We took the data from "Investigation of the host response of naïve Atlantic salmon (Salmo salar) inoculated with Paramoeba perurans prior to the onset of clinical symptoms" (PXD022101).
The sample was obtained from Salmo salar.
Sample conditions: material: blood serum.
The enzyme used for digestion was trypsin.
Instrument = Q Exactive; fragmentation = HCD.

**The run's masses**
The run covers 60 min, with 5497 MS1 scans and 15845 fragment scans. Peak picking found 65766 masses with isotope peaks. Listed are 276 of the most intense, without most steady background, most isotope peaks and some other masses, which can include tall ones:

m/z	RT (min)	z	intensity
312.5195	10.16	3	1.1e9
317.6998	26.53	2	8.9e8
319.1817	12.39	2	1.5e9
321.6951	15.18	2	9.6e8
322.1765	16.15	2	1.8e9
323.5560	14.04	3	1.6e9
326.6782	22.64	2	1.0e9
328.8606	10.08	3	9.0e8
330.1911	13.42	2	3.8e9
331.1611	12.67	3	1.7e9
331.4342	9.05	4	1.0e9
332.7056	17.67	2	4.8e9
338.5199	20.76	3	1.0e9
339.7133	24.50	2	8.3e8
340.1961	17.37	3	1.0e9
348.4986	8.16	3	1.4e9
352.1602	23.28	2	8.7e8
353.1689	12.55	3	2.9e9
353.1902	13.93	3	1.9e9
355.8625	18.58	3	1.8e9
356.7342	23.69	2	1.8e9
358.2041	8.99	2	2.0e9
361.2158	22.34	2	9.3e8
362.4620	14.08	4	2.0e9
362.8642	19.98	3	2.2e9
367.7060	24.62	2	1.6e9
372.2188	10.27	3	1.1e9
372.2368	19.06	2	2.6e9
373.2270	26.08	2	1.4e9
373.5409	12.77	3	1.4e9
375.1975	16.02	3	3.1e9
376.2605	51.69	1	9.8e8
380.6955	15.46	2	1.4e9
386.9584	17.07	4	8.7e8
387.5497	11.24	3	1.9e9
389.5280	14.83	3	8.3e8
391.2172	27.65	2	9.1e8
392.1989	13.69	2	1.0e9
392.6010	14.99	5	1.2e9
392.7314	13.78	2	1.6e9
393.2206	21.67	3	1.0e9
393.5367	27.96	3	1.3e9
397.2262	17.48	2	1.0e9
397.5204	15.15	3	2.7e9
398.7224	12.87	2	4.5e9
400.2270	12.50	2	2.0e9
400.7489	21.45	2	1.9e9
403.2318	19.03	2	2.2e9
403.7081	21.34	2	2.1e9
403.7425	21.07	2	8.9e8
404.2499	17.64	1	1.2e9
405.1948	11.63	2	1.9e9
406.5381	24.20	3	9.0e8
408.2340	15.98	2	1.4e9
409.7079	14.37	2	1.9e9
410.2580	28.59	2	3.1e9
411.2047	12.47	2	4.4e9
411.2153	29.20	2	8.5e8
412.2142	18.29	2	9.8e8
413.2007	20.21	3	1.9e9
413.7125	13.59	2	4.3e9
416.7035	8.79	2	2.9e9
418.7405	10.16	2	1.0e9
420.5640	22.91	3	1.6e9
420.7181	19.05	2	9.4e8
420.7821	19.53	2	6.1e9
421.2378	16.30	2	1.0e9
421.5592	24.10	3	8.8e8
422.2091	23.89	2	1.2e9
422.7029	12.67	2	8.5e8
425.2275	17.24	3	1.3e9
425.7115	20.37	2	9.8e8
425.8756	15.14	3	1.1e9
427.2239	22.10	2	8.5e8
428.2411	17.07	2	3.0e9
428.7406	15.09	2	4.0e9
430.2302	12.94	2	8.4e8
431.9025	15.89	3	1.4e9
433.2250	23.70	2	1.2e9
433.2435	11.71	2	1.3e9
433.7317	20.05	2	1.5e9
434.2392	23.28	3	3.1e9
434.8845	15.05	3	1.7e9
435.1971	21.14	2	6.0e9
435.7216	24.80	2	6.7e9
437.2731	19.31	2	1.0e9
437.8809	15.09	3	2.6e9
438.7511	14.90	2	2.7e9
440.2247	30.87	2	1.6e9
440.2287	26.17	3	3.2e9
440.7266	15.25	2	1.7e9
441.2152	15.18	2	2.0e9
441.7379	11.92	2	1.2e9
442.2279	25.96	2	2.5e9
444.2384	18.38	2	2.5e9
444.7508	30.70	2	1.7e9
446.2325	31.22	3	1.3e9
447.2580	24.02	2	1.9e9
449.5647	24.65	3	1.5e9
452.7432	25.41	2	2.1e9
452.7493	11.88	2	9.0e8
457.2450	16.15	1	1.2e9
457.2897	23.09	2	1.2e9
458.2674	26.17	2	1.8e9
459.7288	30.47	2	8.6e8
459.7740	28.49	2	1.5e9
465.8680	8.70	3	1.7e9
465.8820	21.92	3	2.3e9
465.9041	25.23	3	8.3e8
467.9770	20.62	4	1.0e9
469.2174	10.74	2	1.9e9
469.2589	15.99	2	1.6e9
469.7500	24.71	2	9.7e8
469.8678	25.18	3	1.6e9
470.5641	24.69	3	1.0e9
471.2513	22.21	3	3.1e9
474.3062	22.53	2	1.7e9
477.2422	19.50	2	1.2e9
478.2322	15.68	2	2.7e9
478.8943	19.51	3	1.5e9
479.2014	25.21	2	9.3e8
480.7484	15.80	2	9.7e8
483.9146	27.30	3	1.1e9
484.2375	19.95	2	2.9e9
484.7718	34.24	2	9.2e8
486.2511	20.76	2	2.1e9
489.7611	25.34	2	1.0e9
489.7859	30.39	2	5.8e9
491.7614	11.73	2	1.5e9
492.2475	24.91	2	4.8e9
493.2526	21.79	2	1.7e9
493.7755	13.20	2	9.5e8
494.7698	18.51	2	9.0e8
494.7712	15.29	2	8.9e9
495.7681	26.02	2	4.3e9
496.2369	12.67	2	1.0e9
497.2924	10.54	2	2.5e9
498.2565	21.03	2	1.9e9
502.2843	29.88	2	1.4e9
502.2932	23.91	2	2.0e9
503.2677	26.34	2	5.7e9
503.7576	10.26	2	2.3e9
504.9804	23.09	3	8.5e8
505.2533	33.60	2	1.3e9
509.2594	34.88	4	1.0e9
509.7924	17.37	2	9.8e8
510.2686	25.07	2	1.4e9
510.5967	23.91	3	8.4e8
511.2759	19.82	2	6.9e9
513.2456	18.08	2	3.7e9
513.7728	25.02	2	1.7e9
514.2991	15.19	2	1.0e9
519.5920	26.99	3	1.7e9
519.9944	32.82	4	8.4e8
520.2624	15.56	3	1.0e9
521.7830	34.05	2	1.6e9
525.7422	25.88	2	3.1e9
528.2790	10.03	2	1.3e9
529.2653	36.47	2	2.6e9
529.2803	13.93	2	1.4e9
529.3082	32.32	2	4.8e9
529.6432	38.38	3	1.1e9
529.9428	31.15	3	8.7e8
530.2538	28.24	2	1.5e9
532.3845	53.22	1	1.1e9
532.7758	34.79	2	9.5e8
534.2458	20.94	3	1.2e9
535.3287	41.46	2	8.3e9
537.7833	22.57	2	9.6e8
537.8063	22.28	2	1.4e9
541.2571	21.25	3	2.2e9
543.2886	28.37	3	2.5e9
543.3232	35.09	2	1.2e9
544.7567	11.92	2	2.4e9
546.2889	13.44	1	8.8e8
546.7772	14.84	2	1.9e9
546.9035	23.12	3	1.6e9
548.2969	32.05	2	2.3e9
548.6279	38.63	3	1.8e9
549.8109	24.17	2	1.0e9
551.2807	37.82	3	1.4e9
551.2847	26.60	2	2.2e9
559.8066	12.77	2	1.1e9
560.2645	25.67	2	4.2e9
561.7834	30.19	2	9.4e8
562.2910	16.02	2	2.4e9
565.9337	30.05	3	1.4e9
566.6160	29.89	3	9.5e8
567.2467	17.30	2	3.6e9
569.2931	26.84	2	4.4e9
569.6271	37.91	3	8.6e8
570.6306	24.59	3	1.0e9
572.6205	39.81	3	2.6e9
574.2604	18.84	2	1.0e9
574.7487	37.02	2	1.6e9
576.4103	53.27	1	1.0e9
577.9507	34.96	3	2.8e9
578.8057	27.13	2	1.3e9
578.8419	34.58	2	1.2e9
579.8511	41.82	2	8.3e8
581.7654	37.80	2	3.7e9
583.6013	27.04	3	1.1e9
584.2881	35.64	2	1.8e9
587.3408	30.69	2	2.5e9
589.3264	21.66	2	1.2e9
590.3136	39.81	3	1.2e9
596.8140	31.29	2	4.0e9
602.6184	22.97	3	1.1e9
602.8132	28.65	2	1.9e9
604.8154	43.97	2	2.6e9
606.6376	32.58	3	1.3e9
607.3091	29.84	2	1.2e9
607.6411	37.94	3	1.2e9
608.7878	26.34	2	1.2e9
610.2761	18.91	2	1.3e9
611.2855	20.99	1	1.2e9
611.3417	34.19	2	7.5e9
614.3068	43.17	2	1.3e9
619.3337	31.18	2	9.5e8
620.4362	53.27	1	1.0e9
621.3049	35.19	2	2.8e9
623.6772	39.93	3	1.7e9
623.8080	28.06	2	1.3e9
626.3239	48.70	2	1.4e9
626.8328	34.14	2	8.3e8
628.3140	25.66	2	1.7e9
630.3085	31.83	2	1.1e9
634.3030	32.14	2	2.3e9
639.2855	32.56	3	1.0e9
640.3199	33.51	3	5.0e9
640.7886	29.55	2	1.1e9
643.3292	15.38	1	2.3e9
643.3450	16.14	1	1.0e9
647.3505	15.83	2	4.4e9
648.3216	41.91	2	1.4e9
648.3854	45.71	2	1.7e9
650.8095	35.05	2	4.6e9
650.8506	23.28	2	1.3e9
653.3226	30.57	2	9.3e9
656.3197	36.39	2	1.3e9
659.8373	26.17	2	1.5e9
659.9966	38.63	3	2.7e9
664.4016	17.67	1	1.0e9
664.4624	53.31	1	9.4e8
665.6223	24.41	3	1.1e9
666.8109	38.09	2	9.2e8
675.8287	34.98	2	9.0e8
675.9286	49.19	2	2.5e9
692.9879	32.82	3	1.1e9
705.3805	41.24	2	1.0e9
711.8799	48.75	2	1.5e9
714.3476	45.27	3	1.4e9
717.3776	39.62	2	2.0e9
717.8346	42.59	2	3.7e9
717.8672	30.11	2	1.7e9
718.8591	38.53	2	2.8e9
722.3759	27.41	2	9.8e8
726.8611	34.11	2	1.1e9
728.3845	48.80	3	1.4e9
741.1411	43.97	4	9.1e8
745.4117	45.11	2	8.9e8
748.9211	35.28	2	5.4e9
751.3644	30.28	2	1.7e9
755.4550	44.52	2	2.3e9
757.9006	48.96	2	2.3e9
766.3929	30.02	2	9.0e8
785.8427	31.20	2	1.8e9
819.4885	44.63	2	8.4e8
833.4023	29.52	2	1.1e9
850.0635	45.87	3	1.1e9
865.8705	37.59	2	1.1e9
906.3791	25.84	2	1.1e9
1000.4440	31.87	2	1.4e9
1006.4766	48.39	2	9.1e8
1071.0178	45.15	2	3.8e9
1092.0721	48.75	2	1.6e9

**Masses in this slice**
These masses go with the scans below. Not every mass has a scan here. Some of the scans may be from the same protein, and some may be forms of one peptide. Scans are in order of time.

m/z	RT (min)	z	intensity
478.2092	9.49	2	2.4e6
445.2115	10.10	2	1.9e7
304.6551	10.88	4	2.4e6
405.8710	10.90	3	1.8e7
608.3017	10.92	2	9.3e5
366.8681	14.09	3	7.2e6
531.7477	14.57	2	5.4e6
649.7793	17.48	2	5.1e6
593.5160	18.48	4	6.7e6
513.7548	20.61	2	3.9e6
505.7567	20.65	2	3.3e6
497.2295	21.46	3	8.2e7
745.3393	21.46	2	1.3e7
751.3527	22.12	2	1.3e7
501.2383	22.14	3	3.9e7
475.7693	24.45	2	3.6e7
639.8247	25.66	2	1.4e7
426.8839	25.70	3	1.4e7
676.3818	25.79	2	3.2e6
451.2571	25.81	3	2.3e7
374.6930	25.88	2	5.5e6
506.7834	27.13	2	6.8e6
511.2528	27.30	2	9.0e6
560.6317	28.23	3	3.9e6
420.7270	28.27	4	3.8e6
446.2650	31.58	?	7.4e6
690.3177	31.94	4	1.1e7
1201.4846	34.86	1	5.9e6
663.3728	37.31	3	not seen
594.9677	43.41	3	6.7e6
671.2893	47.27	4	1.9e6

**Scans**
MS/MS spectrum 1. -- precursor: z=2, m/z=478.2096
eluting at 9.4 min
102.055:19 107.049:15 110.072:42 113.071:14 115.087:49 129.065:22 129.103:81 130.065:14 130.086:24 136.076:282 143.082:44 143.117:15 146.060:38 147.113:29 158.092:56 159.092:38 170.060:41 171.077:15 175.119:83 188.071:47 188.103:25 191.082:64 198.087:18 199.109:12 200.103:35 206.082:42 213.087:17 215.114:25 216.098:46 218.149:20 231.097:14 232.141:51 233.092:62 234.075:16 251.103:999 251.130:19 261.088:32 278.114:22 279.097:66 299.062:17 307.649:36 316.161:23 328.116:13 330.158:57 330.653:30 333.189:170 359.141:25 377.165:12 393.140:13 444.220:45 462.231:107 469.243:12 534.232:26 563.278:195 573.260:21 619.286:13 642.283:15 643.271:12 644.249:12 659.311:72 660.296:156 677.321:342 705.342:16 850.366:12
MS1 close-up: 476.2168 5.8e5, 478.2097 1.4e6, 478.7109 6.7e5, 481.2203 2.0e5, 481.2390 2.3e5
Assignments: 102.055 (imm. E) | 136.076 (imm. Y) | 158.092 (y1-17) | 175.119 (y1) | 188.103 (internal NT-28) | 198.087 (internal NT-18) | 213.087 (internal TE-18) | 215.114 (y2-17) | 216.098 (internal NT) | 231.097 (internal TE) | 232.141 (y2) | 251.103 (a2) | 261.088 (b2-18) | 278.114 (internal YN) | 279.097 (b2) | 316.161 (y3-17) | 330.158 (y6-18(2+)) | 330.653 (y6-17(2+)) | 333.189 (y3) | 393.140 (b3) | 444.220 (y4-18) | 462.231 (y4) | 563.278 (y5) | 659.311 (y6-18) | 660.296 (y6-17) | 677.321 (y6)
Likeliest peptide: DYNTETGR
Confidence in the match: 0.99
Could also be: -
From: Complement C1q subcomponent subunit C (c1qc, A0ABM3CI90)

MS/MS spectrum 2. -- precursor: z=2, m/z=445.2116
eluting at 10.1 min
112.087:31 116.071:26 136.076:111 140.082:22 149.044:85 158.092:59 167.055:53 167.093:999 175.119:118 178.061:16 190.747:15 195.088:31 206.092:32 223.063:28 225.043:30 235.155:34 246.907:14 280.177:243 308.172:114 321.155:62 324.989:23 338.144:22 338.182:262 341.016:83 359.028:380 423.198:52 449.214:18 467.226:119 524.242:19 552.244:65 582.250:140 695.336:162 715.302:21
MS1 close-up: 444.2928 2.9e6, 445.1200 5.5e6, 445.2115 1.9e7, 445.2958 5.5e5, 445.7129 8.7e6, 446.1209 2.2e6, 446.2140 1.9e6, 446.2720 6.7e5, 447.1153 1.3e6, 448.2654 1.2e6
Assignments: 112.087 (imm. R-17) | 136.076 (imm. Y) | 158.092 (y1-17) | 175.119 (y1) | 321.155 (y2-17) | 338.182 (y2) | 423.198 (b4) | 449.214 (y3-18) | 467.226 (y3) | 552.244 (b5) | 715.302 (b6)
Likeliest peptide: GFAFEYR
Confidence in the match: 0.85
Could also be: -
From: Adenylate cyclase type 8 (adcy8, A0A1S3LVG8)

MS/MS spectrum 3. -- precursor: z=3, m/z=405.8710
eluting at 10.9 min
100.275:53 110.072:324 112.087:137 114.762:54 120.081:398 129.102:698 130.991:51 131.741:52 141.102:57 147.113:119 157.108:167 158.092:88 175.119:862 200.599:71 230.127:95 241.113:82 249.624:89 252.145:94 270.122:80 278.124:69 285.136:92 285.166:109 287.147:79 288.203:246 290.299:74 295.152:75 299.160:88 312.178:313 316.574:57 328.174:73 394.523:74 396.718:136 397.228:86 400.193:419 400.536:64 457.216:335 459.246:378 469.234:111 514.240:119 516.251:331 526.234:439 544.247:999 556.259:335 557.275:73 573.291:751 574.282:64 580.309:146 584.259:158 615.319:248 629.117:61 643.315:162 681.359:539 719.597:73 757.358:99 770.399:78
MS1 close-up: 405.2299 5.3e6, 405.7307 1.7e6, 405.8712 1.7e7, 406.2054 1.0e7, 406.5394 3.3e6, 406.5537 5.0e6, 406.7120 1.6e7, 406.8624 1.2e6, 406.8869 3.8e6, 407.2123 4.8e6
Assignments: 110.072 (imm. H) | 112.087 (imm. R-17) | 120.081 (imm. F) | 157.108 (y1-18) | 158.092 (y1-17) | 175.119 (y1) | 200.599 (b3(2+)) | 230.127 (y3(2+)) | 285.136 (internal FH) | 285.166 (b2) | 287.147 (y4(2+)) | 295.152 (y2-17) | 312.178 (y2) | 400.193 (b3) | 457.216 (b4) | 459.246 (y3) | 516.251 (a5) | 526.234 (b5-18) | 544.247 (b5) | 556.259 (y4-17) | 573.291 (y4) | 615.319 (a6) | 643.315 (b6) | 757.358 (b7)
Likeliest peptide: RQDGSVNFHR
Confidence in the match: 0.99
Could also be: -
From: Microfibril-associated glycoprotein 4-like isoform X1 (LOC106591053, A0A1S3QCJ5)

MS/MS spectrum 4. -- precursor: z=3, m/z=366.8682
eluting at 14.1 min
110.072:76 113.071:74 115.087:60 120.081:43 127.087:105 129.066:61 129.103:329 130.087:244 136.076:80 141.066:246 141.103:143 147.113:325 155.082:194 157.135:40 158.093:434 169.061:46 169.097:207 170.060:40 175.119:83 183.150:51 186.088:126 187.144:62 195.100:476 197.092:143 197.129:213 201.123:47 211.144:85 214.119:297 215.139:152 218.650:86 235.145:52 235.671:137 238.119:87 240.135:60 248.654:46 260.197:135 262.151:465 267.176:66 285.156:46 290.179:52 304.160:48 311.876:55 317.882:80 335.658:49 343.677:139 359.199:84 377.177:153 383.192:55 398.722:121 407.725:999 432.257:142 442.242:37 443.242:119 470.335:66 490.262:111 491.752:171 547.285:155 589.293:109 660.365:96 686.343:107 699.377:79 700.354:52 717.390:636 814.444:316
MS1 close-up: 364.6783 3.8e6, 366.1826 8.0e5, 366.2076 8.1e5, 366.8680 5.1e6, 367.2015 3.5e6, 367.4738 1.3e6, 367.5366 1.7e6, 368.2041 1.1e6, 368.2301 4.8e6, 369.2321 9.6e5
Assignments: 127.087 (internal PG-28) | 129.103 (y1-18) | 130.087 (y1-17) | 141.103 (internal AP-28) | 147.113 (y1) | 155.082 (internal PG) | 158.093 (internal NA-28) | 169.097 (internal AP) | 186.088 (internal NA) | 197.092 (b2-17) | 214.119 (b2) | 285.156 (b3) | 359.199 (y6(2+)) | 383.192 (internal PGLD) | 398.722 (y7-18(2+)) | 407.725 (y7(2+)) | 432.257 (y3) | 442.242 (internal GLDR) | 443.242 (y8(2+)) | 491.752 (y9-17(2+)) | 547.285 (y4) | 660.365 (y5) | 699.377 (y6-18) | 717.390 (y6) | 814.444 (y7)
Likeliest peptide: VNAPGLDREK
Confidence in the match: 0.99
Could also be: -
From: Cadherin-1 (LOC106587268, A0A1S3PUT7)

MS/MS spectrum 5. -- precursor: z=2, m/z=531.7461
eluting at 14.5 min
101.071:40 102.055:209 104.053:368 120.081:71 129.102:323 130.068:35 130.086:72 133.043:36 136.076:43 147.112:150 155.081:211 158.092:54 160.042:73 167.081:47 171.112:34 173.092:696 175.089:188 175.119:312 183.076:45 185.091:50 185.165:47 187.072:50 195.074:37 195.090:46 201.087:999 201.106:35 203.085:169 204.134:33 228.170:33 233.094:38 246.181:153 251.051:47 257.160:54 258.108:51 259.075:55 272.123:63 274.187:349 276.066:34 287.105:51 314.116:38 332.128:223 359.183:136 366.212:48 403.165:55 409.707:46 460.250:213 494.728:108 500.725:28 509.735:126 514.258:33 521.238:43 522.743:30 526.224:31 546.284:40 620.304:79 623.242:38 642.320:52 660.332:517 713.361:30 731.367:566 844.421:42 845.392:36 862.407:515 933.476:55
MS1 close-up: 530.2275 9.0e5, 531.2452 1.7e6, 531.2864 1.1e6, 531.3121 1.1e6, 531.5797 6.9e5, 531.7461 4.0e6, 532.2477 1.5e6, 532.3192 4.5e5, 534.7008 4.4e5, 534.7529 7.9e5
Assignments: 102.055 (imm. E) | 104.053 (imm. M) | 158.092 (y1-17) | 173.092 (a2) | 175.089 (internal MA-28) | 175.119 (y1) | 183.076 (b2-18) | 187.072 (internal GE) | 201.087 (b2) | 203.085 (internal MA) | 257.160 (y2-17) | 258.108 (internal EAG) | 272.123 (internal AEA) | 274.187 (y2) | 314.116 (b3-18) | 332.128 (b3) | 403.165 (b4) | 460.250 (y4) | 514.258 (y5-17) | 522.743 (prec-18(2+)) | 642.320 (y6-18) | 660.332 (y6) | 713.361 (y7-18) | 731.367 (y7) | 862.407 (y8)
Likeliest peptide: AEMAEAGEVR
Confidence in the match: 0.99
Could also be: -
From: Clusterin (LOC106607816, A0A1S3S8J7)

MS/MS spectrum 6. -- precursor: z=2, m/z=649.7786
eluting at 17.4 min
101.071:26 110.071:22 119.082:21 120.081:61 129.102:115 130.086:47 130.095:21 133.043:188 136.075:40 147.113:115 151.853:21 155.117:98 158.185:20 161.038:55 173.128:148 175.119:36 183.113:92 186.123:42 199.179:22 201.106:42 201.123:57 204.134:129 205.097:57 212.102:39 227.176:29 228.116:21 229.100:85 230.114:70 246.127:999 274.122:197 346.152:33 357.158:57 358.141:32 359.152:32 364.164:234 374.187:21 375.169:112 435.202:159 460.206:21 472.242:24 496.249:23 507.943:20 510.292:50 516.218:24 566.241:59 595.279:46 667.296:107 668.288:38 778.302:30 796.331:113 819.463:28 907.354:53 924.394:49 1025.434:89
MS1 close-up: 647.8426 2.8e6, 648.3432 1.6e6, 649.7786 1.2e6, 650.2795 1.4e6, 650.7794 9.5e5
Assignments: 101.071 (imm. Q) | 129.102 (y1-18) | 130.086 (y1-17) | 133.043 (a1) | 147.113 (y1) | 186.123 (y2-18) | 204.134 (y2) | 212.102 (internal TQ-18) | 230.114 (internal TQ) | 246.127 (a2) | 274.122 (b2) | 346.152 (y3-18) | 357.158 (b3-18) | 359.152 (internal TQE) | 364.164 (y3) | 375.169 (b3) | 435.202 (y4) | 460.206 (internal TQET) | 472.242 (internal LTQE) | 566.241 (y5) | 796.331 (y7) | 907.354 (y8-17) | 924.394 (y8) | 1025.434 (y9)
Likeliest peptide: C[+57.0215]LTQETMAC[+57.0215]GK
Confidence in the match: 0.99
Could also be: -
From: Coagulation factor VII (f7, A0A1S3MXD2)

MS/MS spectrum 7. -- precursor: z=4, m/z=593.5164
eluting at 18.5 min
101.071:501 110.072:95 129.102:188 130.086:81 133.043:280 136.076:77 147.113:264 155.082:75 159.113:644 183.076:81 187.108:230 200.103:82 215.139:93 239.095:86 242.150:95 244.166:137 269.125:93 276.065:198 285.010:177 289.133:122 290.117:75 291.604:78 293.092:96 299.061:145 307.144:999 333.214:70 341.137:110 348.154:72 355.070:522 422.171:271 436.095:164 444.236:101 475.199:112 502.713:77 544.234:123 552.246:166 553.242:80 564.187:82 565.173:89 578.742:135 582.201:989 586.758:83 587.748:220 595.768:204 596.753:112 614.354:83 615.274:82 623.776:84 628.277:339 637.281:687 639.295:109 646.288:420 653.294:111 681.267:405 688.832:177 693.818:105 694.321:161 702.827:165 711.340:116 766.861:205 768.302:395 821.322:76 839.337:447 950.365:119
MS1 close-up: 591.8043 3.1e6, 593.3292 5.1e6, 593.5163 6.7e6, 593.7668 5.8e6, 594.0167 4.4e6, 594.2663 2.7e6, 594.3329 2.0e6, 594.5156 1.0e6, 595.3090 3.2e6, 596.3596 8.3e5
Assignments: 101.071 (imm. Q) | 110.072 (imm. H) | 129.102 (y1-18) | 130.086 (y1-17) | 133.043 (imm. C(cam)) | 147.113 (y1) | 159.113 (a2) | 187.108 (b2) | 200.103 (internal QA) | 215.139 (internal TI) | 242.150 (internal IQ) | 276.065 (internal C[+57.0215]D) | 289.133 (y2-18) | 290.117 (y2-17) | 291.604 (y4(2+)) | 307.144 (y2) | 341.137 (y5(2+)) | 422.171 (y3) | 436.095 (internal C[+57.0215]DC[+57.0215]) | 475.199 (y8-18(2+)) | 544.234 (b5) | 552.246 (b10(2+)) | 553.242 (y14(3+)) | 564.187 (y4-18) | 565.173 (y4-17) | 582.201 (y4) | 586.758 (b11-18(2+)) | 595.768 (b11(2+)) | 637.281 (b12-18(2+)) | 646.288 (b12(2+)) | 681.267 (y5) | 693.818 (b13-18(2+)) | 694.321 (b13-17(2+)) | 702.827 (b13(2+)) | 766.861 (b14(2+)) | 768.302 (y6) | 821.322 (y7-18) | 839.337 (y7) | 950.365 (y8-17)
Likeliest peptide: VSDNQGLHHDSTIQASVC[+57.0215]DC[+57.0215]K
Confidence in the match: 0.99
Could also be: -
From: Cadherin-1 (LOC106587268, A0A1S3PUT7)

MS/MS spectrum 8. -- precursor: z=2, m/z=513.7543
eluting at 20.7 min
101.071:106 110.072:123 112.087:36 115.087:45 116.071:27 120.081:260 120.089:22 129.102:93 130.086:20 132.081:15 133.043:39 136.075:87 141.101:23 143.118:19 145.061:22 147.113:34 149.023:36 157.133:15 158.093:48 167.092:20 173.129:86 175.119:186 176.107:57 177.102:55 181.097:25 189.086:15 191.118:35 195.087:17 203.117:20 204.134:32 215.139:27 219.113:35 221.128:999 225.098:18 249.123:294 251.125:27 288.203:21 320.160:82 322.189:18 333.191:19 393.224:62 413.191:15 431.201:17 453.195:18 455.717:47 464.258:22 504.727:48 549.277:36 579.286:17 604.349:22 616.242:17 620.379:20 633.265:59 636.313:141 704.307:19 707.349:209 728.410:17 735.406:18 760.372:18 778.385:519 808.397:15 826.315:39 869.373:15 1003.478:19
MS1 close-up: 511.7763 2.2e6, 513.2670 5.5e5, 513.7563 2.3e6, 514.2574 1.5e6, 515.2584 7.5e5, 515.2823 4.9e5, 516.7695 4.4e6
Assignments: 112.087 (imm. R-17) | 120.081 (imm. F) | 133.043 (imm. C(cam)) | 158.093 (y1-17) | 175.119 (y1) | 189.086 (internal ST) | 191.118 (internal FA-28) | 219.113 (internal FA) | 221.128 (a2) | 249.123 (b2) | 288.203 (y2) | 320.160 (b3) | 549.277 (y4) | 636.313 (y5) | 707.349 (y6) | 760.372 (y7-18) | 778.385 (y7)
Likeliest peptide: TFAASTC[+57.0215]IR
Confidence in the match: 0.99
Could also be: -
From: Metalloendopeptidase (HCE1, B5XCQ9)

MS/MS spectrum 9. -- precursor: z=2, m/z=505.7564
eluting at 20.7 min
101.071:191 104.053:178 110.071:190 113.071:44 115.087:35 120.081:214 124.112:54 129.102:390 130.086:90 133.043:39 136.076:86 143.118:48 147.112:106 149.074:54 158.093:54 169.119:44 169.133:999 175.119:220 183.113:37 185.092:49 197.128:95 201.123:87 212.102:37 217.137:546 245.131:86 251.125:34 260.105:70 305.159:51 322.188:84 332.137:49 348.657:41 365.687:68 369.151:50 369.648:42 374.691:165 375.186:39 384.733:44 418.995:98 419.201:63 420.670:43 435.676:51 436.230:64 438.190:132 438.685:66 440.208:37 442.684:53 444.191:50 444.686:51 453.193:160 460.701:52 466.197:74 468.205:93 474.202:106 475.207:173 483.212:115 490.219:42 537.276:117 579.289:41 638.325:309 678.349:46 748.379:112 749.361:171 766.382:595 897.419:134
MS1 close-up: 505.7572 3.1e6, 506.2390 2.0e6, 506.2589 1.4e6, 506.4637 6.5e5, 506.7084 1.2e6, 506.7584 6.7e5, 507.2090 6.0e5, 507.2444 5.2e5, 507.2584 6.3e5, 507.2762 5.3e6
Assignments: 101.071 (imm. Q) | 104.053 (imm. M) | 120.081 (imm. F) | 158.093 (y1-17) | 175.119 (y1) | 217.137 (a2) | 245.131 (b2) | 260.105 (internal MQ) | 305.159 (y2-17) | 322.188 (y2) | 374.691 (y6-18(2+)) | 375.186 (y6-17(2+)) | 419.201 (y3-17) | 436.230 (y3) | 440.208 (y7-18(2+)) | 537.276 (y4) | 638.325 (y5) | 748.379 (y6-18) | 749.361 (y6-17) | 766.382 (y6) | 897.419 (y7)
Likeliest peptide: LMQTTNFR
Confidence in the match: 0.99
Could also be: -
From: Glycerol-3-phosphate dehydrogenase [NAD(+)] (LOC100136539, Q98SJ9)

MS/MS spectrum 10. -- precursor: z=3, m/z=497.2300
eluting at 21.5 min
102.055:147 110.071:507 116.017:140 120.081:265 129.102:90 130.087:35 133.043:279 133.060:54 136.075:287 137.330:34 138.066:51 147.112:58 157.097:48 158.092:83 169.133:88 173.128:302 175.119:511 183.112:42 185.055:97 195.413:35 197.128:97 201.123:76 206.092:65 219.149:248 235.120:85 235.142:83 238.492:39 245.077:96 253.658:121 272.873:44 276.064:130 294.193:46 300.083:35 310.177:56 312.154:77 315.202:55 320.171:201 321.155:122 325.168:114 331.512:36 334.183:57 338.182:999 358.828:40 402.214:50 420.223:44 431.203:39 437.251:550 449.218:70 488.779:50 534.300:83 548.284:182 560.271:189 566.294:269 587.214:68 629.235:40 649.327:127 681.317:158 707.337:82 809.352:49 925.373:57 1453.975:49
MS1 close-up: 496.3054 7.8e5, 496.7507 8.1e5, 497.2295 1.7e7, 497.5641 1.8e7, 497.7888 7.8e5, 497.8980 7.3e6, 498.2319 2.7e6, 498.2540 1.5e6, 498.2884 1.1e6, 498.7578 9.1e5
Assignments: 102.055 (imm. E) | 110.071 (imm. H) | 133.043 (imm. C(cam)) | 136.075 (imm. Y) | 158.092 (y1-17) | 169.133 (internal PV-28) | 173.128 (a2) | 175.119 (y1) | 183.112 (b2-18) | 197.128 (internal PV) | 201.123 (b2) | 235.120 (internal HP) | 245.077 (internal DE) | 276.064 (internal DC[+57.0215]) | 312.154 (internal PVD) | 320.171 (b3-18) | 321.155 (y2-17) | 325.168 (b6(2+)) | 338.182 (b3) | 420.223 (y3-17) | 437.251 (y3) | 534.300 (b5) | 548.284 (y4-18) | 566.294 (y4) | 587.214 (internal PVDC[+57.0215]D) | 649.327 (b6) | 681.317 (y5) | 809.352 (b7)
Likeliest peptide: SLHPVDC[+57.0215]DEVYR
Confidence in the match: 0.99
Could also be: -
From: Microfibril-associated glycoprotein 4-like isoform X1 (LOC106591053, A0A1S3QCJ5)

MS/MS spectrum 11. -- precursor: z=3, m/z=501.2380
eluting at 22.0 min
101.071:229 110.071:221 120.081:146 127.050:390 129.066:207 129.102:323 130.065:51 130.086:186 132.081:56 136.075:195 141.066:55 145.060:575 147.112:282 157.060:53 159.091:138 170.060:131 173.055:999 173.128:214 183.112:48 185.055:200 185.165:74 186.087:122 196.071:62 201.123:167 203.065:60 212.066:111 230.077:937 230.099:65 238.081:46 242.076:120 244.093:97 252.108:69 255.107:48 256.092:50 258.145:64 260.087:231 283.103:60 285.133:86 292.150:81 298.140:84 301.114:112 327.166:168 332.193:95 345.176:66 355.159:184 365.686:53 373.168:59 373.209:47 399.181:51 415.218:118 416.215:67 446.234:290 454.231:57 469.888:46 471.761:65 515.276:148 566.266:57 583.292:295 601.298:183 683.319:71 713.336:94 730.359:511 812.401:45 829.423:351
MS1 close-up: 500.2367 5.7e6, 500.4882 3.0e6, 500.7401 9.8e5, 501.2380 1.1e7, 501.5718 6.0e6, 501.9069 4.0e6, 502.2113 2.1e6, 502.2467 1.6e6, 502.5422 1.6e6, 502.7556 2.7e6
Assignments: 101.071 (imm. Q) | 110.071 (imm. H) | 120.081 (imm. F) | 129.066 (internal GA) | 129.102 (y1-18) | 130.086 (y1-17) | 145.060 (a2) | 147.112 (y1) | 173.055 (b2) | 173.128 (internal SL-28) | 183.112 (internal SL-18) | 185.055 (internal DS-18) | 186.087 (internal GQ) | 201.123 (internal SL) | 203.065 (internal DS) | 212.066 (b3-18) | 230.077 (b3) | 242.076 (internal GDS-18) | 244.093 (internal AGD) | 252.108 (internal HN) | 258.145 (y2-17) | 260.087 (internal GDS) | 283.103 (b4-18) | 285.133 (internal FH) | 292.150 (y5(2+)) | 301.114 (b4) | 332.193 (y3) | 365.686 (y6(2+)) | 373.168 (internal GDSL) | 415.218 (y7(2+)) | 446.234 (y4) | 471.761 (y8(2+)) | 515.276 (y9(2+)) | 566.266 (y5-17) | 583.292 (y5) | 601.298 (y11(2+)) | 713.336 (y6-17) | 730.359 (y6) | 812.401 (y7-17) | 829.423 (y7)
Likeliest peptide: DGGAGDSLVFHNGQK
Confidence in the match: 0.99
Could also be: -
From: Microfibril-associated glycoprotein 4-like isoform X1 (LOC106591053, A0A1S3QCJ5)

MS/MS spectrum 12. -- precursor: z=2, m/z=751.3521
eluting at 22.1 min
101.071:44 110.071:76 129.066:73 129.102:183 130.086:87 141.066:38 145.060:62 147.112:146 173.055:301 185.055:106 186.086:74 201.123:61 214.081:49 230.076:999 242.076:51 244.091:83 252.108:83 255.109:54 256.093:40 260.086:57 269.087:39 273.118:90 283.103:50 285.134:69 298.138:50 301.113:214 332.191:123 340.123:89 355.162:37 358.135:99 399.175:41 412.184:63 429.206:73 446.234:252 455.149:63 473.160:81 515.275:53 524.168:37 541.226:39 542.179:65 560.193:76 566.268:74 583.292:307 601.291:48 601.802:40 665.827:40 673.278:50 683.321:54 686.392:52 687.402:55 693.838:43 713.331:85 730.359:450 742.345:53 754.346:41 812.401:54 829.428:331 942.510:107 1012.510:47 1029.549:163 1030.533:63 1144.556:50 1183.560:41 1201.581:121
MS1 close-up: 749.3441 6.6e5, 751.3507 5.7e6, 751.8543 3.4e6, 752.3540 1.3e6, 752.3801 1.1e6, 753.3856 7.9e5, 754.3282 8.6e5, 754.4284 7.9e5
The same neutral mass as scan 11, in a different charge state and at about the same time. Shared peaks include that scan's b4, y1, y3, y4, y5, y6, y7 and y9(2+).
Assignments: 101.071 (imm. Q) | 110.071 (imm. H) | 129.066 (internal GA) | 129.102 (y1-18) | 130.086 (y1-17) | 145.060 (a2) | 147.112 (y1) | 173.055 (b2) | 186.086 (internal GQ) | 201.123 (internal SL) | 230.076 (b3) | 242.076 (internal GDS-18) | 244.091 (internal AGD) | 252.108 (internal HN) | 260.086 (internal GDS) | 273.118 (a4) | 283.103 (b4-18) | 285.134 (internal FH) | 301.113 (b4) | 332.191 (y3) | 340.123 (b5-18) | 358.135 (b5) | 399.175 (internal FHN) | 429.206 (y4-17) | 446.234 (y4) | 455.149 (b6-18) | 473.160 (b6) | 515.275 (y9(2+)) | 542.179 (b7-18) | 560.193 (b7) | 566.268 (y5-17) | 583.292 (y5) | 673.278 (b8) | 693.838 (y14(2+)) | 713.331 (y6-17) | 730.359 (y6) | 742.345 (prec-18(2+)) | 812.401 (y7-17) | 829.428 (y7) | 942.510 (y8) | 1012.510 (y9-17) | 1029.549 (y9) | 1201.581 (y11)
Likeliest peptide: DGGAGDSLVFHNGQK
Confidence in the match: 0.99
Could also be: -
From: Microfibril-associated glycoprotein 4-like isoform X1 (LOC106591053, A0A1S3QCJ5)

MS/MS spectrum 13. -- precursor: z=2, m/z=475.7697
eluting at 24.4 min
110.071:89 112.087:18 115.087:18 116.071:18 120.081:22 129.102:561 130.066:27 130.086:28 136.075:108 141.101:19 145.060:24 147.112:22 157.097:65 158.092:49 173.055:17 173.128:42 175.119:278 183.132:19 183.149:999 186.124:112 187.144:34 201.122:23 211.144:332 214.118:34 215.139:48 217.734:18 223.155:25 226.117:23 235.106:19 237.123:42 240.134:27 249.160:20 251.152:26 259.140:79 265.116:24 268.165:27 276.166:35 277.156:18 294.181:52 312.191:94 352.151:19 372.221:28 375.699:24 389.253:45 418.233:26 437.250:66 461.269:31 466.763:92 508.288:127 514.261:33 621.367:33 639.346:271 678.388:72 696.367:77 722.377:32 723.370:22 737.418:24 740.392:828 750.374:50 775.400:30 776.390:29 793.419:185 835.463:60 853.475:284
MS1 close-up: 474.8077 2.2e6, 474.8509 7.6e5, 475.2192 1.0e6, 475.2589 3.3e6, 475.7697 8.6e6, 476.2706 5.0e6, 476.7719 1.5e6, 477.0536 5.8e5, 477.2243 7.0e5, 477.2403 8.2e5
Assignments: 112.087 (imm. R-17) | 136.075 (imm. Y) | 158.092 (y1-17) | 173.128 (internal SL-28) | 175.119 (y1) | 183.149 (a2) | 187.144 (internal LT-28) | 201.122 (internal SL) | 211.144 (b2) | 215.139 (internal LT) | 249.160 (internal LY-28) | 277.156 (internal LY) | 294.181 (b3-18) | 312.191 (b3) | 418.233 (y7-18(2+)) | 466.763 (prec-18(2+)) | 639.346 (y5) | 722.377 (y6-18) | 723.370 (y6-17) | 740.392 (y6) | 835.463 (y7-18) | 853.475 (y7)
Likeliest peptide: PLTTSLYR
Confidence in the match: 0.90
Could also be: -
From: Cdc42 effector protein 2 (LOC106610854, A0A1S3SNP7)

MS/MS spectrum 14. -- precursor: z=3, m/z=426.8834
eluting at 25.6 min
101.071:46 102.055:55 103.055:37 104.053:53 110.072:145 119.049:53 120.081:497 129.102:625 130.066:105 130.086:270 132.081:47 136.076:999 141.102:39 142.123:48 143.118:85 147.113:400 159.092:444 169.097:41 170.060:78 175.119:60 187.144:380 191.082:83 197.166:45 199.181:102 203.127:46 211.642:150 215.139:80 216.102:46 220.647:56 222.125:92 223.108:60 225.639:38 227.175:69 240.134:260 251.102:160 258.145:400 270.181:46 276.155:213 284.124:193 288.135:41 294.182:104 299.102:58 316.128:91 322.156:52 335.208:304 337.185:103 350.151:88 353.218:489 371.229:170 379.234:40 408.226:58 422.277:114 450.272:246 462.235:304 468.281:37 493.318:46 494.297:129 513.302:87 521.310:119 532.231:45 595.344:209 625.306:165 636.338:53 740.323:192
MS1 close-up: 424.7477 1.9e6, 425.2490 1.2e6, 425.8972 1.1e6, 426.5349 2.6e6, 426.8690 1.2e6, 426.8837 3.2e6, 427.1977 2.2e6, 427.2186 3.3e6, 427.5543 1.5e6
Assignments: 102.055 (a1) | 129.102 (y1-18) | 130.066 (y2-17(2+)) | 130.086 (y1-17) | 136.076 (imm. Y) | 141.102 (internal PA-28) | 147.113 (y1) | 159.092 (imm. W) | 169.097 (internal PA) | 223.108 (y3-17(2+)) | 225.639 (b4-18(2+)) | 240.134 (b2-18) | 258.145 (b2) | 276.155 (y2) | 284.124 (internal PAD) | 288.135 (internal WE-28) | 316.128 (internal WE) | 322.156 (internal YW-28) | 350.151 (internal YW) | 353.218 (b3-18) | 371.229 (b3) | 450.272 (b4-18) | 462.235 (y3) | 468.281 (b4) | 521.310 (b5-18) | 636.338 (b6-18) | 740.323 (y5)
Likeliest peptide: EKLPADYWEK
Confidence in the match: 0.99
Could also be: -
From: MHC class I antigen (Sasa-ZBA, D0UGE1)

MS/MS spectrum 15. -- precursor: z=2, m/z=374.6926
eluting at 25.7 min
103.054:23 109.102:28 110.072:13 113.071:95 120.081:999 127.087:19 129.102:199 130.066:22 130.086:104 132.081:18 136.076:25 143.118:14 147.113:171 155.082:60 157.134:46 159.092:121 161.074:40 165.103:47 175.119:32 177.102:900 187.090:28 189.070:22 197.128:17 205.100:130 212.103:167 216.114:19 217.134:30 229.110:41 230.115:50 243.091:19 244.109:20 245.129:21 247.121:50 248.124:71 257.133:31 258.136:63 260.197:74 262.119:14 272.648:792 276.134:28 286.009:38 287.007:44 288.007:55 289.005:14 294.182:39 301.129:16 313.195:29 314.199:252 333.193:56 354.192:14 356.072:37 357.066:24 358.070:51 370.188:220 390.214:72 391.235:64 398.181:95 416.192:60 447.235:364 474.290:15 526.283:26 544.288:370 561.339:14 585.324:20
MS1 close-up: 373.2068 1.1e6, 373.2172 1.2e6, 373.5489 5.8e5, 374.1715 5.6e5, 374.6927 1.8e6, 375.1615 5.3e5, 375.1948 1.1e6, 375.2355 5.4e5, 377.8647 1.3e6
Assignments: 120.081 (imm. F) | 127.087 (internal GP-28) | 155.082 (internal GP) | 175.119 (y1) | 177.102 (a2) | 187.090 (b2-18) | 205.100 (b2) | 212.103 (internal PN) | 244.109 (b3-18) | 262.119 (b3) | 272.648 (y5(2+)) | 390.214 (y3) | 526.283 (y5-18) | 544.288 (y5)
Likeliest peptide: FGGPNTR
Confidence in the match: 0.50
Could also be: -
From: [histone H3]-lysine(4) N-methyltransferase (LOC106588247, A0A1S3PXV9), if the peptide is right

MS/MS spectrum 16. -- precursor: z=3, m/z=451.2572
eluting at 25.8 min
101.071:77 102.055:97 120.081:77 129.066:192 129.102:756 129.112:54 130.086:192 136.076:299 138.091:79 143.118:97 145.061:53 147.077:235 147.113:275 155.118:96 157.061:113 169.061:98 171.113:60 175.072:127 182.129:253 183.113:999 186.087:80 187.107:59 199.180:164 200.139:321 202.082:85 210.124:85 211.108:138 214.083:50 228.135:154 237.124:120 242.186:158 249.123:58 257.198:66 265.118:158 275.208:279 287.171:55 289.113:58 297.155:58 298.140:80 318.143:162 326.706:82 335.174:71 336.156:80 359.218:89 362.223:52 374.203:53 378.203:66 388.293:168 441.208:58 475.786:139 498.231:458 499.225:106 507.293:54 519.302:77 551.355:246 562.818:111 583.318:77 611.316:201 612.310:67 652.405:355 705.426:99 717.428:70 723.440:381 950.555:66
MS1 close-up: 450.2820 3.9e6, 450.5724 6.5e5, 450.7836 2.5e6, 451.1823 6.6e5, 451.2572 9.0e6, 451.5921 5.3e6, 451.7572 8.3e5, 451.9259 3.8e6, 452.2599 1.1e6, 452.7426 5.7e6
Assignments: 101.071 (a1) | 129.102 (y1-18) | 130.086 (y1-17) | 136.076 (imm. Y) | 143.118 (internal GL-28) | 145.061 (internal SG) | 147.077 (internal SS-28) | 147.113 (y1) | 157.061 (internal SS-18) | 171.113 (internal GL) | 175.072 (internal SS) | 187.107 (internal VS) | 200.139 (a2) | 202.082 (internal SGG) | 210.124 (b2-18) | 211.108 (b2-17) | 228.135 (b2) | 237.124 (internal TY-28) | 242.186 (internal LK) | 257.198 (y2-18) | 265.118 (internal TY) | 275.208 (y2) | 287.171 (a3) | 289.113 (internal SSGG) | 297.155 (b3-18) | 298.140 (b3-17) | 318.143 (internal ATY-18) | 326.706 (y5(2+)) | 336.156 (internal ATY) | 362.223 (y6(2+)) | 378.203 (internal TYL) | 388.293 (y3) | 441.208 (b5-18) | 475.786 (y9(2+)) | 498.231 (b6-18) | 519.302 (y10(2+)) | 551.355 (y4) | 562.818 (y11(2+)) | 611.316 (b7-18) | 652.405 (y5) | 705.426 (y6-18) | 723.440 (y6) | 950.555 (y9)
Likeliest peptide: QVSSGGLATYLKK
Confidence in the match: 0.99
Could also be: -
From: Complement C1q subcomponent subunit C (c1qc, A0ABM3CI90)

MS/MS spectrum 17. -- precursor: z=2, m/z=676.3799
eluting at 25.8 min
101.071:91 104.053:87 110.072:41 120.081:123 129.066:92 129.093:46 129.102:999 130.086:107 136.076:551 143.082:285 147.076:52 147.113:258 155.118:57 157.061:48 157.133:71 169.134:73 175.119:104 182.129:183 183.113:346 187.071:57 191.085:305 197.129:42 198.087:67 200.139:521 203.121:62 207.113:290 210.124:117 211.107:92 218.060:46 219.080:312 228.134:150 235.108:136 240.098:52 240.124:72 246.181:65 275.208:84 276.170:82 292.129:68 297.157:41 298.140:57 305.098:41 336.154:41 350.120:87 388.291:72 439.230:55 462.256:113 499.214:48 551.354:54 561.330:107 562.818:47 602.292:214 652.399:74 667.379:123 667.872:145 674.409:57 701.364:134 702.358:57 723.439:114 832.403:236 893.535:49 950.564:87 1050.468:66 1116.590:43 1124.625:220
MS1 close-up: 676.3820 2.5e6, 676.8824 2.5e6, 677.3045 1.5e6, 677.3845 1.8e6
Same neutral mass as scan 16, at another charge and at about the same time. The peaks in common include scan 16's y1, y2, y3, y4, y5, y6, y9 and y11(2+).
Assignments: 101.071 (a1) | 129.102 (y1-18) | 130.086 (y1-17) | 136.076 (imm. Y) | 147.113 (y1) | 200.139 (a2) | 210.124 (b2-18) | 211.107 (b2-17) | 228.134 (b2) | 275.208 (y2) | 297.157 (b3-18) | 298.140 (b3-17) | 336.154 (internal ATY) | 388.291 (y3) | 499.214 (b6-17) | 551.354 (y4) | 562.818 (y11(2+)) | 652.399 (y5) | 667.379 (prec-18(2+)) | 667.872 (prec-17(2+)) | 723.439 (y6) | 893.535 (y8) | 950.564 (y9) | 1124.625 (y11)
Likeliest peptide: QVSSGGLATYLKK
Confidence in the match: 0.99
Could also be: -
From: Complement C1q subcomponent subunit C (c1qc, A0ABM3CI90)

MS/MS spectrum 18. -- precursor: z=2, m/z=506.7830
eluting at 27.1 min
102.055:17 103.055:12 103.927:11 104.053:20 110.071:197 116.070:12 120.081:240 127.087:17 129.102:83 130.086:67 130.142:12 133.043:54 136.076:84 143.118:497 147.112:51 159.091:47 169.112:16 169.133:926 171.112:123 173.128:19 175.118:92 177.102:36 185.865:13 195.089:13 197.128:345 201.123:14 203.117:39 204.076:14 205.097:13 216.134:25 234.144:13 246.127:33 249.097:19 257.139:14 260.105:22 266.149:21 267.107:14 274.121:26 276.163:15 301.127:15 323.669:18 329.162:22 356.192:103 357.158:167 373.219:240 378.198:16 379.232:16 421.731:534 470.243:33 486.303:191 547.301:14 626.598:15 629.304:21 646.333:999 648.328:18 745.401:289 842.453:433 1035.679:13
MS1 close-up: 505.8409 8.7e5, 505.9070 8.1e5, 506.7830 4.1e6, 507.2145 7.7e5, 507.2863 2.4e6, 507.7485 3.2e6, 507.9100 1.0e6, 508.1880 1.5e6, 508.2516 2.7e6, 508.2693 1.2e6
Assignments: 133.043 (imm. C(cam)) | 143.118 (a2) | 169.133 (internal VP-28) | 171.112 (b2) | 175.118 (y1) | 197.128 (internal VP) | 246.127 (internal C[+57.0215]L-28) | 260.105 (internal VC[+57.0215]) | 274.121 (internal C[+57.0215]L) | 276.163 (y2) | 323.669 (y5(2+)) | 356.192 (y3-17) | 357.158 (internal PVC[+57.0215]) | 373.219 (y3) | 421.731 (y7(2+)) | 470.243 (internal PVC[+57.0215]L) | 486.303 (y4) | 629.304 (y5-17) | 646.333 (y5) | 745.401 (y6) | 842.453 (y7)
Likeliest peptide: AVPVC[+57.0215]LPTR
Confidence in the match: 0.99
Could also be: -
From: Coagulation factor VII (f7, A0A1S3MXD2)

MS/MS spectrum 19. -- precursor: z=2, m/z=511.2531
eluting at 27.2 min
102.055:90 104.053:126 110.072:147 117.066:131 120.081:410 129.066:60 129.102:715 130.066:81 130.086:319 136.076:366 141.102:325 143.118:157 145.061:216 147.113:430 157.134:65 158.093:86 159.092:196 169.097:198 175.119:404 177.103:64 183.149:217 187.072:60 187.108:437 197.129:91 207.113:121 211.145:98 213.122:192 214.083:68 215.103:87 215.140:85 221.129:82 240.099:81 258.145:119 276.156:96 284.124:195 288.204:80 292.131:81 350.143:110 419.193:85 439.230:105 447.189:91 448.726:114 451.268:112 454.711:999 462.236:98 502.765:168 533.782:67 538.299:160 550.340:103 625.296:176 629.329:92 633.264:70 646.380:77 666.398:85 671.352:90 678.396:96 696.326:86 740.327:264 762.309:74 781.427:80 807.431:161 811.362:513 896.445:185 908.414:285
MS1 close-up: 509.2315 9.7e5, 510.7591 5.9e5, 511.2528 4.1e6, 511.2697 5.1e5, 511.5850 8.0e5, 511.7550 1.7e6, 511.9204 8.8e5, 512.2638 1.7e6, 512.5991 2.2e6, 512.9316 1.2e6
Compared with scan 14, this peptide measures about 257.14 Da lighter. Recurring here: that scan's y1, y2, y3 and y5. Moved by the same mass: scan 14's b4 to 211.145 (b2 here).
Assignments: 102.055 (imm. E) | 129.102 (y1-18) | 130.086 (y1-17) | 136.076 (imm. Y) | 147.113 (y1) | 159.092 (imm. W) | 183.149 (a2) | 211.145 (b2) | 258.145 (y2-18) | 276.156 (y2) | 284.124 (internal PAD) | 447.189 (internal PADY) | 454.711 (y7(2+)) | 462.236 (y3) | 625.296 (y4) | 633.264 (internal PADYW) | 740.327 (y5) | 762.309 (internal PADYWE) | 811.362 (y6) | 908.414 (y7)
Likeliest peptide: LPADYWEK
Confidence in the match: 0.99
Could also be: -
From: MHC class I antigen (Sasa-ZBA, D0UGE1)

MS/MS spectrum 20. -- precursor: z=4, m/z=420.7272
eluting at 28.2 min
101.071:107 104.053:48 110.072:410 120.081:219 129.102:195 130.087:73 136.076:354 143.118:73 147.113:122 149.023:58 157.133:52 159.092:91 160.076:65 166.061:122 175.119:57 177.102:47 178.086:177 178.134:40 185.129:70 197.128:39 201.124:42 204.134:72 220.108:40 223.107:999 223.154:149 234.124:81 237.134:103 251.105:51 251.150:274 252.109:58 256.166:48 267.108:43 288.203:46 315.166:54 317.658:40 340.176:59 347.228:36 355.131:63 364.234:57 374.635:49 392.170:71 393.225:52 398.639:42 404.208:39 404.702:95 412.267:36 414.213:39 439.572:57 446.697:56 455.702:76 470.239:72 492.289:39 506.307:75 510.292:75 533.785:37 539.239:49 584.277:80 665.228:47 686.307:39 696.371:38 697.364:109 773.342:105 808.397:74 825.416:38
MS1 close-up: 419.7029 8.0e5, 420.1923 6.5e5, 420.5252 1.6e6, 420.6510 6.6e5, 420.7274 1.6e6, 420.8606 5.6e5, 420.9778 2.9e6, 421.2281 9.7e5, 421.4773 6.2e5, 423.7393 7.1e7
Assignments: 101.071 (imm. Q) | 110.072 (imm. H) | 129.102 (y1-18) | 130.087 (y1-17) | 136.076 (imm. Y) | 147.113 (y1) | 157.133 (internal IA-28) | 185.129 (internal IA) | 204.134 (y2) | 223.107 (a2) | 223.154 (internal LH-28) | 251.105 (b2) | 251.150 (internal LH) | 252.109 (internal NH) | 256.166 (internal IAA) | 267.108 (internal HE) | 315.166 (y3-18) | 340.176 (y6-18(2+)) | 364.234 (internal LHI) | 393.225 (internal HIAA) | 404.208 (y7-18(2+)) | 404.702 (y7-17(2+)) | 414.213 (internal YLH) | 439.572 (y12(3+)) | 470.239 (y4) | 533.785 (y10(2+)) | 584.277 (y5) | 697.364 (y6) | 808.397 (y7-17) | 825.416 (y7)
Likeliest peptide: SYLHIAAVQLNHEGK
Confidence in the match: 0.99
Could also be: -
From: Uncharacterized protein isoform X1 (LOC106560505, A0ABM3CBG6)

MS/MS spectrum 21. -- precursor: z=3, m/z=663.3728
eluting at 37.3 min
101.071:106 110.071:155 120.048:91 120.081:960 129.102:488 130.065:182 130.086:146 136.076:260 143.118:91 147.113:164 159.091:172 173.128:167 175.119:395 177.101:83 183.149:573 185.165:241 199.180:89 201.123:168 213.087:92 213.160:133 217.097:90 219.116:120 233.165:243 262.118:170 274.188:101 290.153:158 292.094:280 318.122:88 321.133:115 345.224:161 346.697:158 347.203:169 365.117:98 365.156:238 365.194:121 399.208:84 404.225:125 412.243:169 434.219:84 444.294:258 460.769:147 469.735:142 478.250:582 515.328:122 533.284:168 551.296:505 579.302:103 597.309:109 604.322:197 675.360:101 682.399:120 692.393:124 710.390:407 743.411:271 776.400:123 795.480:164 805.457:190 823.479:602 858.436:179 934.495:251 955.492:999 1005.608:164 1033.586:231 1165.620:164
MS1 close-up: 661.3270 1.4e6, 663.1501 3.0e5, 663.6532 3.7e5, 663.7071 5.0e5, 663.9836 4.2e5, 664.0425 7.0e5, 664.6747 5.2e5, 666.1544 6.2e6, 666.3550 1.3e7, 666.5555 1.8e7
Assignments: 101.071 (imm. Q) | 175.119 (y1) | 290.153 (b5-18(2+)) | 345.224 (y3) | 346.697 (b6-18(2+)) | 399.208 (b3) | 412.243 (b7(2+)) | 444.294 (y4) | 460.769 (b8(2+)) | 469.735 (y9-17(2+)) | 478.250 (y9(2+)) | 515.328 (y5) | 579.302 (b5-18) | 597.309 (b5) | 682.399 (a6) | 692.393 (b6-18) | 710.390 (b6) | 743.411 (y7) | 795.480 (a7) | 805.457 (b7-18) | 823.479 (b7) | 858.436 (y8) | 955.492 (y9) | 1165.620 (y11)
Likeliest peptide: NRQPTILPIPDNNAVIGR
Confidence in the match: 0.99
Could also be: -
From: Metalloendopeptidase (HCE1, B5XCQ9)
Likely co-fragmented peptide: IVGAEDWNQEATAAVVC[+57.0215]R, charge 3, m/z 663.65; its peaks: 213.160 (b2) | 434.219 (y3) | 533.284 (y4) | 604.322 (y5) | 675.360 (y6)

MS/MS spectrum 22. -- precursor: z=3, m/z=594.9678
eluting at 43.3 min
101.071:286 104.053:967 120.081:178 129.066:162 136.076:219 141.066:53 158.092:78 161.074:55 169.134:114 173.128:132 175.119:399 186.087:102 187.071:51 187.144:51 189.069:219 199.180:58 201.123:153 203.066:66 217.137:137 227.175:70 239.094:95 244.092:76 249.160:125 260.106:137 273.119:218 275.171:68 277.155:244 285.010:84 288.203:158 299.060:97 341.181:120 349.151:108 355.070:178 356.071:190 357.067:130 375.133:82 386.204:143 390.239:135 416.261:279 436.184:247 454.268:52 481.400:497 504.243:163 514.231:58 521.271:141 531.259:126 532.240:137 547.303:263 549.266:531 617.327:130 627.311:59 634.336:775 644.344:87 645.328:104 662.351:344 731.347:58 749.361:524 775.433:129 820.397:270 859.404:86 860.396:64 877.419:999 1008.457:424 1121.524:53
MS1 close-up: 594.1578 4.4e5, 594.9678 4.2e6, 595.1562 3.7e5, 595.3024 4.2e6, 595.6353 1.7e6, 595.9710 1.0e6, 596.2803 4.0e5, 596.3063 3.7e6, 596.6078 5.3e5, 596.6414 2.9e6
Assignments: 101.071 (imm. Q) | 104.053 (imm. M) | 129.066 (internal GA) | 136.076 (imm. Y) | 158.092 (y1-17) | 161.074 (internal MG-28) | 173.128 (a2) | 175.119 (y1) | 186.087 (internal GQ) | 187.071 (internal AD) | 189.069 (internal MG) | 199.180 (internal LI-28) | 201.123 (b2) | 203.066 (internal DS) | 227.175 (internal LI) | 244.092 (internal GAD) | 249.160 (internal YL-28) | 260.106 (internal MQ) | 273.119 (internal SGQ) | 277.155 (internal YL) | 288.203 (y2) | 349.151 (internal GQY) | 375.133 (internal MGAD) | 386.204 (b4) | 390.239 (internal YLI) | 416.261 (y3) | 436.184 (internal SGQY) | 521.271 (a5) | 531.259 (b5-18) | 532.240 (b5-17) | 547.303 (y4) | 549.266 (b5) | 634.336 (y5) | 644.344 (b6-18) | 645.328 (b6-17) | 662.351 (b6) | 731.347 (y6-18) | 749.361 (y6) | 775.433 (b7) | 820.397 (y7) | 859.404 (y8-18) | 860.396 (y8-17) | 877.419 (y8) | 1008.457 (y9)
Likeliest peptide: ISGQYLIMGADSMQIR
Confidence in the match: 0.75
Could also be: -

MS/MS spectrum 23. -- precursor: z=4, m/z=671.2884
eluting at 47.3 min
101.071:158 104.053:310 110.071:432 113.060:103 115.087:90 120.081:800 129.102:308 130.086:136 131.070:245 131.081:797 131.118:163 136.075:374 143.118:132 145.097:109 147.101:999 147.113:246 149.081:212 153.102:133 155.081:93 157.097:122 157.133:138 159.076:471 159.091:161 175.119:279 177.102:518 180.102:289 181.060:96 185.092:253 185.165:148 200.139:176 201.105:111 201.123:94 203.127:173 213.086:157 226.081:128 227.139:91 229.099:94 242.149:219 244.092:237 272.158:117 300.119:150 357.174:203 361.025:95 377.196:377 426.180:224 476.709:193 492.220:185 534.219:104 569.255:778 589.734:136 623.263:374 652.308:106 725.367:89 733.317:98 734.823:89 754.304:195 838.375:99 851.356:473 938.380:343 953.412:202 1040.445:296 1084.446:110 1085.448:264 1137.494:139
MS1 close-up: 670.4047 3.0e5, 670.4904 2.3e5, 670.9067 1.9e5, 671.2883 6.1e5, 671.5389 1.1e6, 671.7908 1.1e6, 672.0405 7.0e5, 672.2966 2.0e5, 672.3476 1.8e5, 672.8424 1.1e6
Assignments: 101.071 (imm. Q) | 104.053 (imm. M) | 110.071 (imm. H) | 120.081 (imm. F) | 131.081 (a2) | 159.076 (b2) | 175.119 (y1) | 272.158 (b3) | 357.174 (internal LQD) | 377.196 (y3) | 426.180 (y7(2+)) | 492.220 (y4) | 534.219 (y9-18(2+)) | 623.263 (y5) | 754.304 (y6) | 851.356 (y7) | 938.380 (y8) | 1084.446 (y18(2+)) | 1085.448 (y9)
Likeliest peptide: SALQDPDFHGFHNMFSPMMDMAR
Confidence in the match: 0.99
Could also be: -
From: Clusterin (LOC106607816, A0A1S3S8J7)

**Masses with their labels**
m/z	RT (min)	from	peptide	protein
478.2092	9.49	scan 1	DYNTETGR	c1qc
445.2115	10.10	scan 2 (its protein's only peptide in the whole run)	GFAFEYR	adcy8 (rests on one peptide)
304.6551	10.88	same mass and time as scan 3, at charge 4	RQDGSVNFHR	Microfibril-associated glycoprotein 4-like isoform X1 (A0A1S3QCJ5)
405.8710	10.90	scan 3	RQDGSVNFHR	Microfibril-associated glycoprotein 4-like isoform X1 (A0A1S3QCJ5)
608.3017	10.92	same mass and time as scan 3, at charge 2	RQDGSVNFHR	Microfibril-associated glycoprotein 4-like isoform X1 (A0A1S3QCJ5)
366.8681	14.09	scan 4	VNAPGLDREK	Cadherin-1 (A0A1S3PUT7)
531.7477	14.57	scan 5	AEMAEAGEVR	Clusterin (A0A1S3S8J7)
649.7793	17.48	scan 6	C[+57.0215]LTQETMAC[+57.0215]GK	Coagulation factor VII (A0A1S3MXD2)
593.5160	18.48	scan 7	VSDNQGLHHDSTIQASVC[+57.0215]DC[+57.0215]K	Cadherin-1 (A0A1S3PUT7)
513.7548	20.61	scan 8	TFAASTC[+57.0215]IR	HCE1
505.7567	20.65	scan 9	LMQTTNFR	Glycerol-3-phosphate dehydrogenase [NAD(+)] (Q98SJ9)
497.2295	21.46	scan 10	SLHPVDC[+57.0215]DEVYR	Microfibril-associated glycoprotein 4-like isoform X1 (A0A1S3QCJ5)
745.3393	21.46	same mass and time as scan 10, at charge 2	SLHPVDC[+57.0215]DEVYR	Microfibril-associated glycoprotein 4-like isoform X1 (A0A1S3QCJ5)
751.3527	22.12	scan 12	DGGAGDSLVFHNGQK	Microfibril-associated glycoprotein 4-like isoform X1 (A0A1S3QCJ5)
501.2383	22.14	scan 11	DGGAGDSLVFHNGQK	Microfibril-associated glycoprotein 4-like isoform X1 (A0A1S3QCJ5)
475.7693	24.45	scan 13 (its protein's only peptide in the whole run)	PLTTSLYR	Cdc42 effector protein 2 (A0A1S3SNP7) (rests on one peptide)
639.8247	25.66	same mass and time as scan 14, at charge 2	EKLPADYWEK	Sasa-ZBA
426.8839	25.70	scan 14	EKLPADYWEK	Sasa-ZBA
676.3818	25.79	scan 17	QVSSGGLATYLKK	c1qc
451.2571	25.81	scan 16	QVSSGGLATYLKK	c1qc
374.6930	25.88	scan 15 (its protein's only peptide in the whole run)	FGGPNTR (uncertain)	[histone H3]-lysine(4) N-methyltransferase (A0A1S3PXV9), if the peptide is right (rests on one peptide)
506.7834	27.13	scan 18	AVPVC[+57.0215]LPTR	Coagulation factor VII (A0A1S3MXD2)
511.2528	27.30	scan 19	LPADYWEK	Sasa-ZBA
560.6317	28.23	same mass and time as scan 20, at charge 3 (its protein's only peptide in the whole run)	SYLHIAAVQLNHEGK	Uncharacterized protein isoform X1 (A0ABM3CBG6) (rests on one peptide)
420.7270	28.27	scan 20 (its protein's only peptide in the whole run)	SYLHIAAVQLNHEGK	Uncharacterized protein isoform X1 (A0ABM3CBG6) (rests on one peptide)
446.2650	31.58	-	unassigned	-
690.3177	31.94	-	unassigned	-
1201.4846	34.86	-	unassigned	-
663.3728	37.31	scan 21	NRQPTILPIPDNNAVIGR	HCE1
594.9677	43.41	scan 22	ISGQYLIMGADSMQIR (uncertain)	-
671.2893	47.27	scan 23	SALQDPDFHGFHNMFSPMMDMAR	Clusterin (A0A1S3S8J7)

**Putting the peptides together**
- Scans 1, 16 and 17: 2 peptides of Complement C1q subcomponent subunit C (c1qc, A0ABM3CI90). These scans cover residues 145-152 and 198-210 of its 242 residues.
- Scans 3, 10, 11 and 12: 3 peptides of Microfibril-associated glycoprotein 4-like isoform X1 (LOC106591053, A0A1S3QCJ5). These scans cover residues 17-28, 70-79 and 150-164 of its 236 residues.
- Scans 4 and 7: 2 peptides of Cadherin-1 (LOC106587268, A0A1S3PUT7). These scans cover residues 332-341 and 672-692 of its 881 residues.
- Scans 5 and 23: 2 peptides of Clusterin (LOC106607816, A0A1S3S8J7). These scans cover residues 227-236 and 242-264 of its 468 residues.
- Scans 6 and 18: 2 peptides of Coagulation factor VII (f7, A0A1S3MXD2). These scans cover residues 165-175 and 301-309 of its 459 residues.
- Scans 8 and 21: 2 peptides of Metalloendopeptidase (HCE1, B5XCQ9). These scans cover residues 127-135 and 246-263 of its 287 residues.
- Scans 14 and 19: 2 peptides of MHC class I antigen (Sasa-ZBA, D0UGE1). These scans cover residues 75-84 of its 346 residues.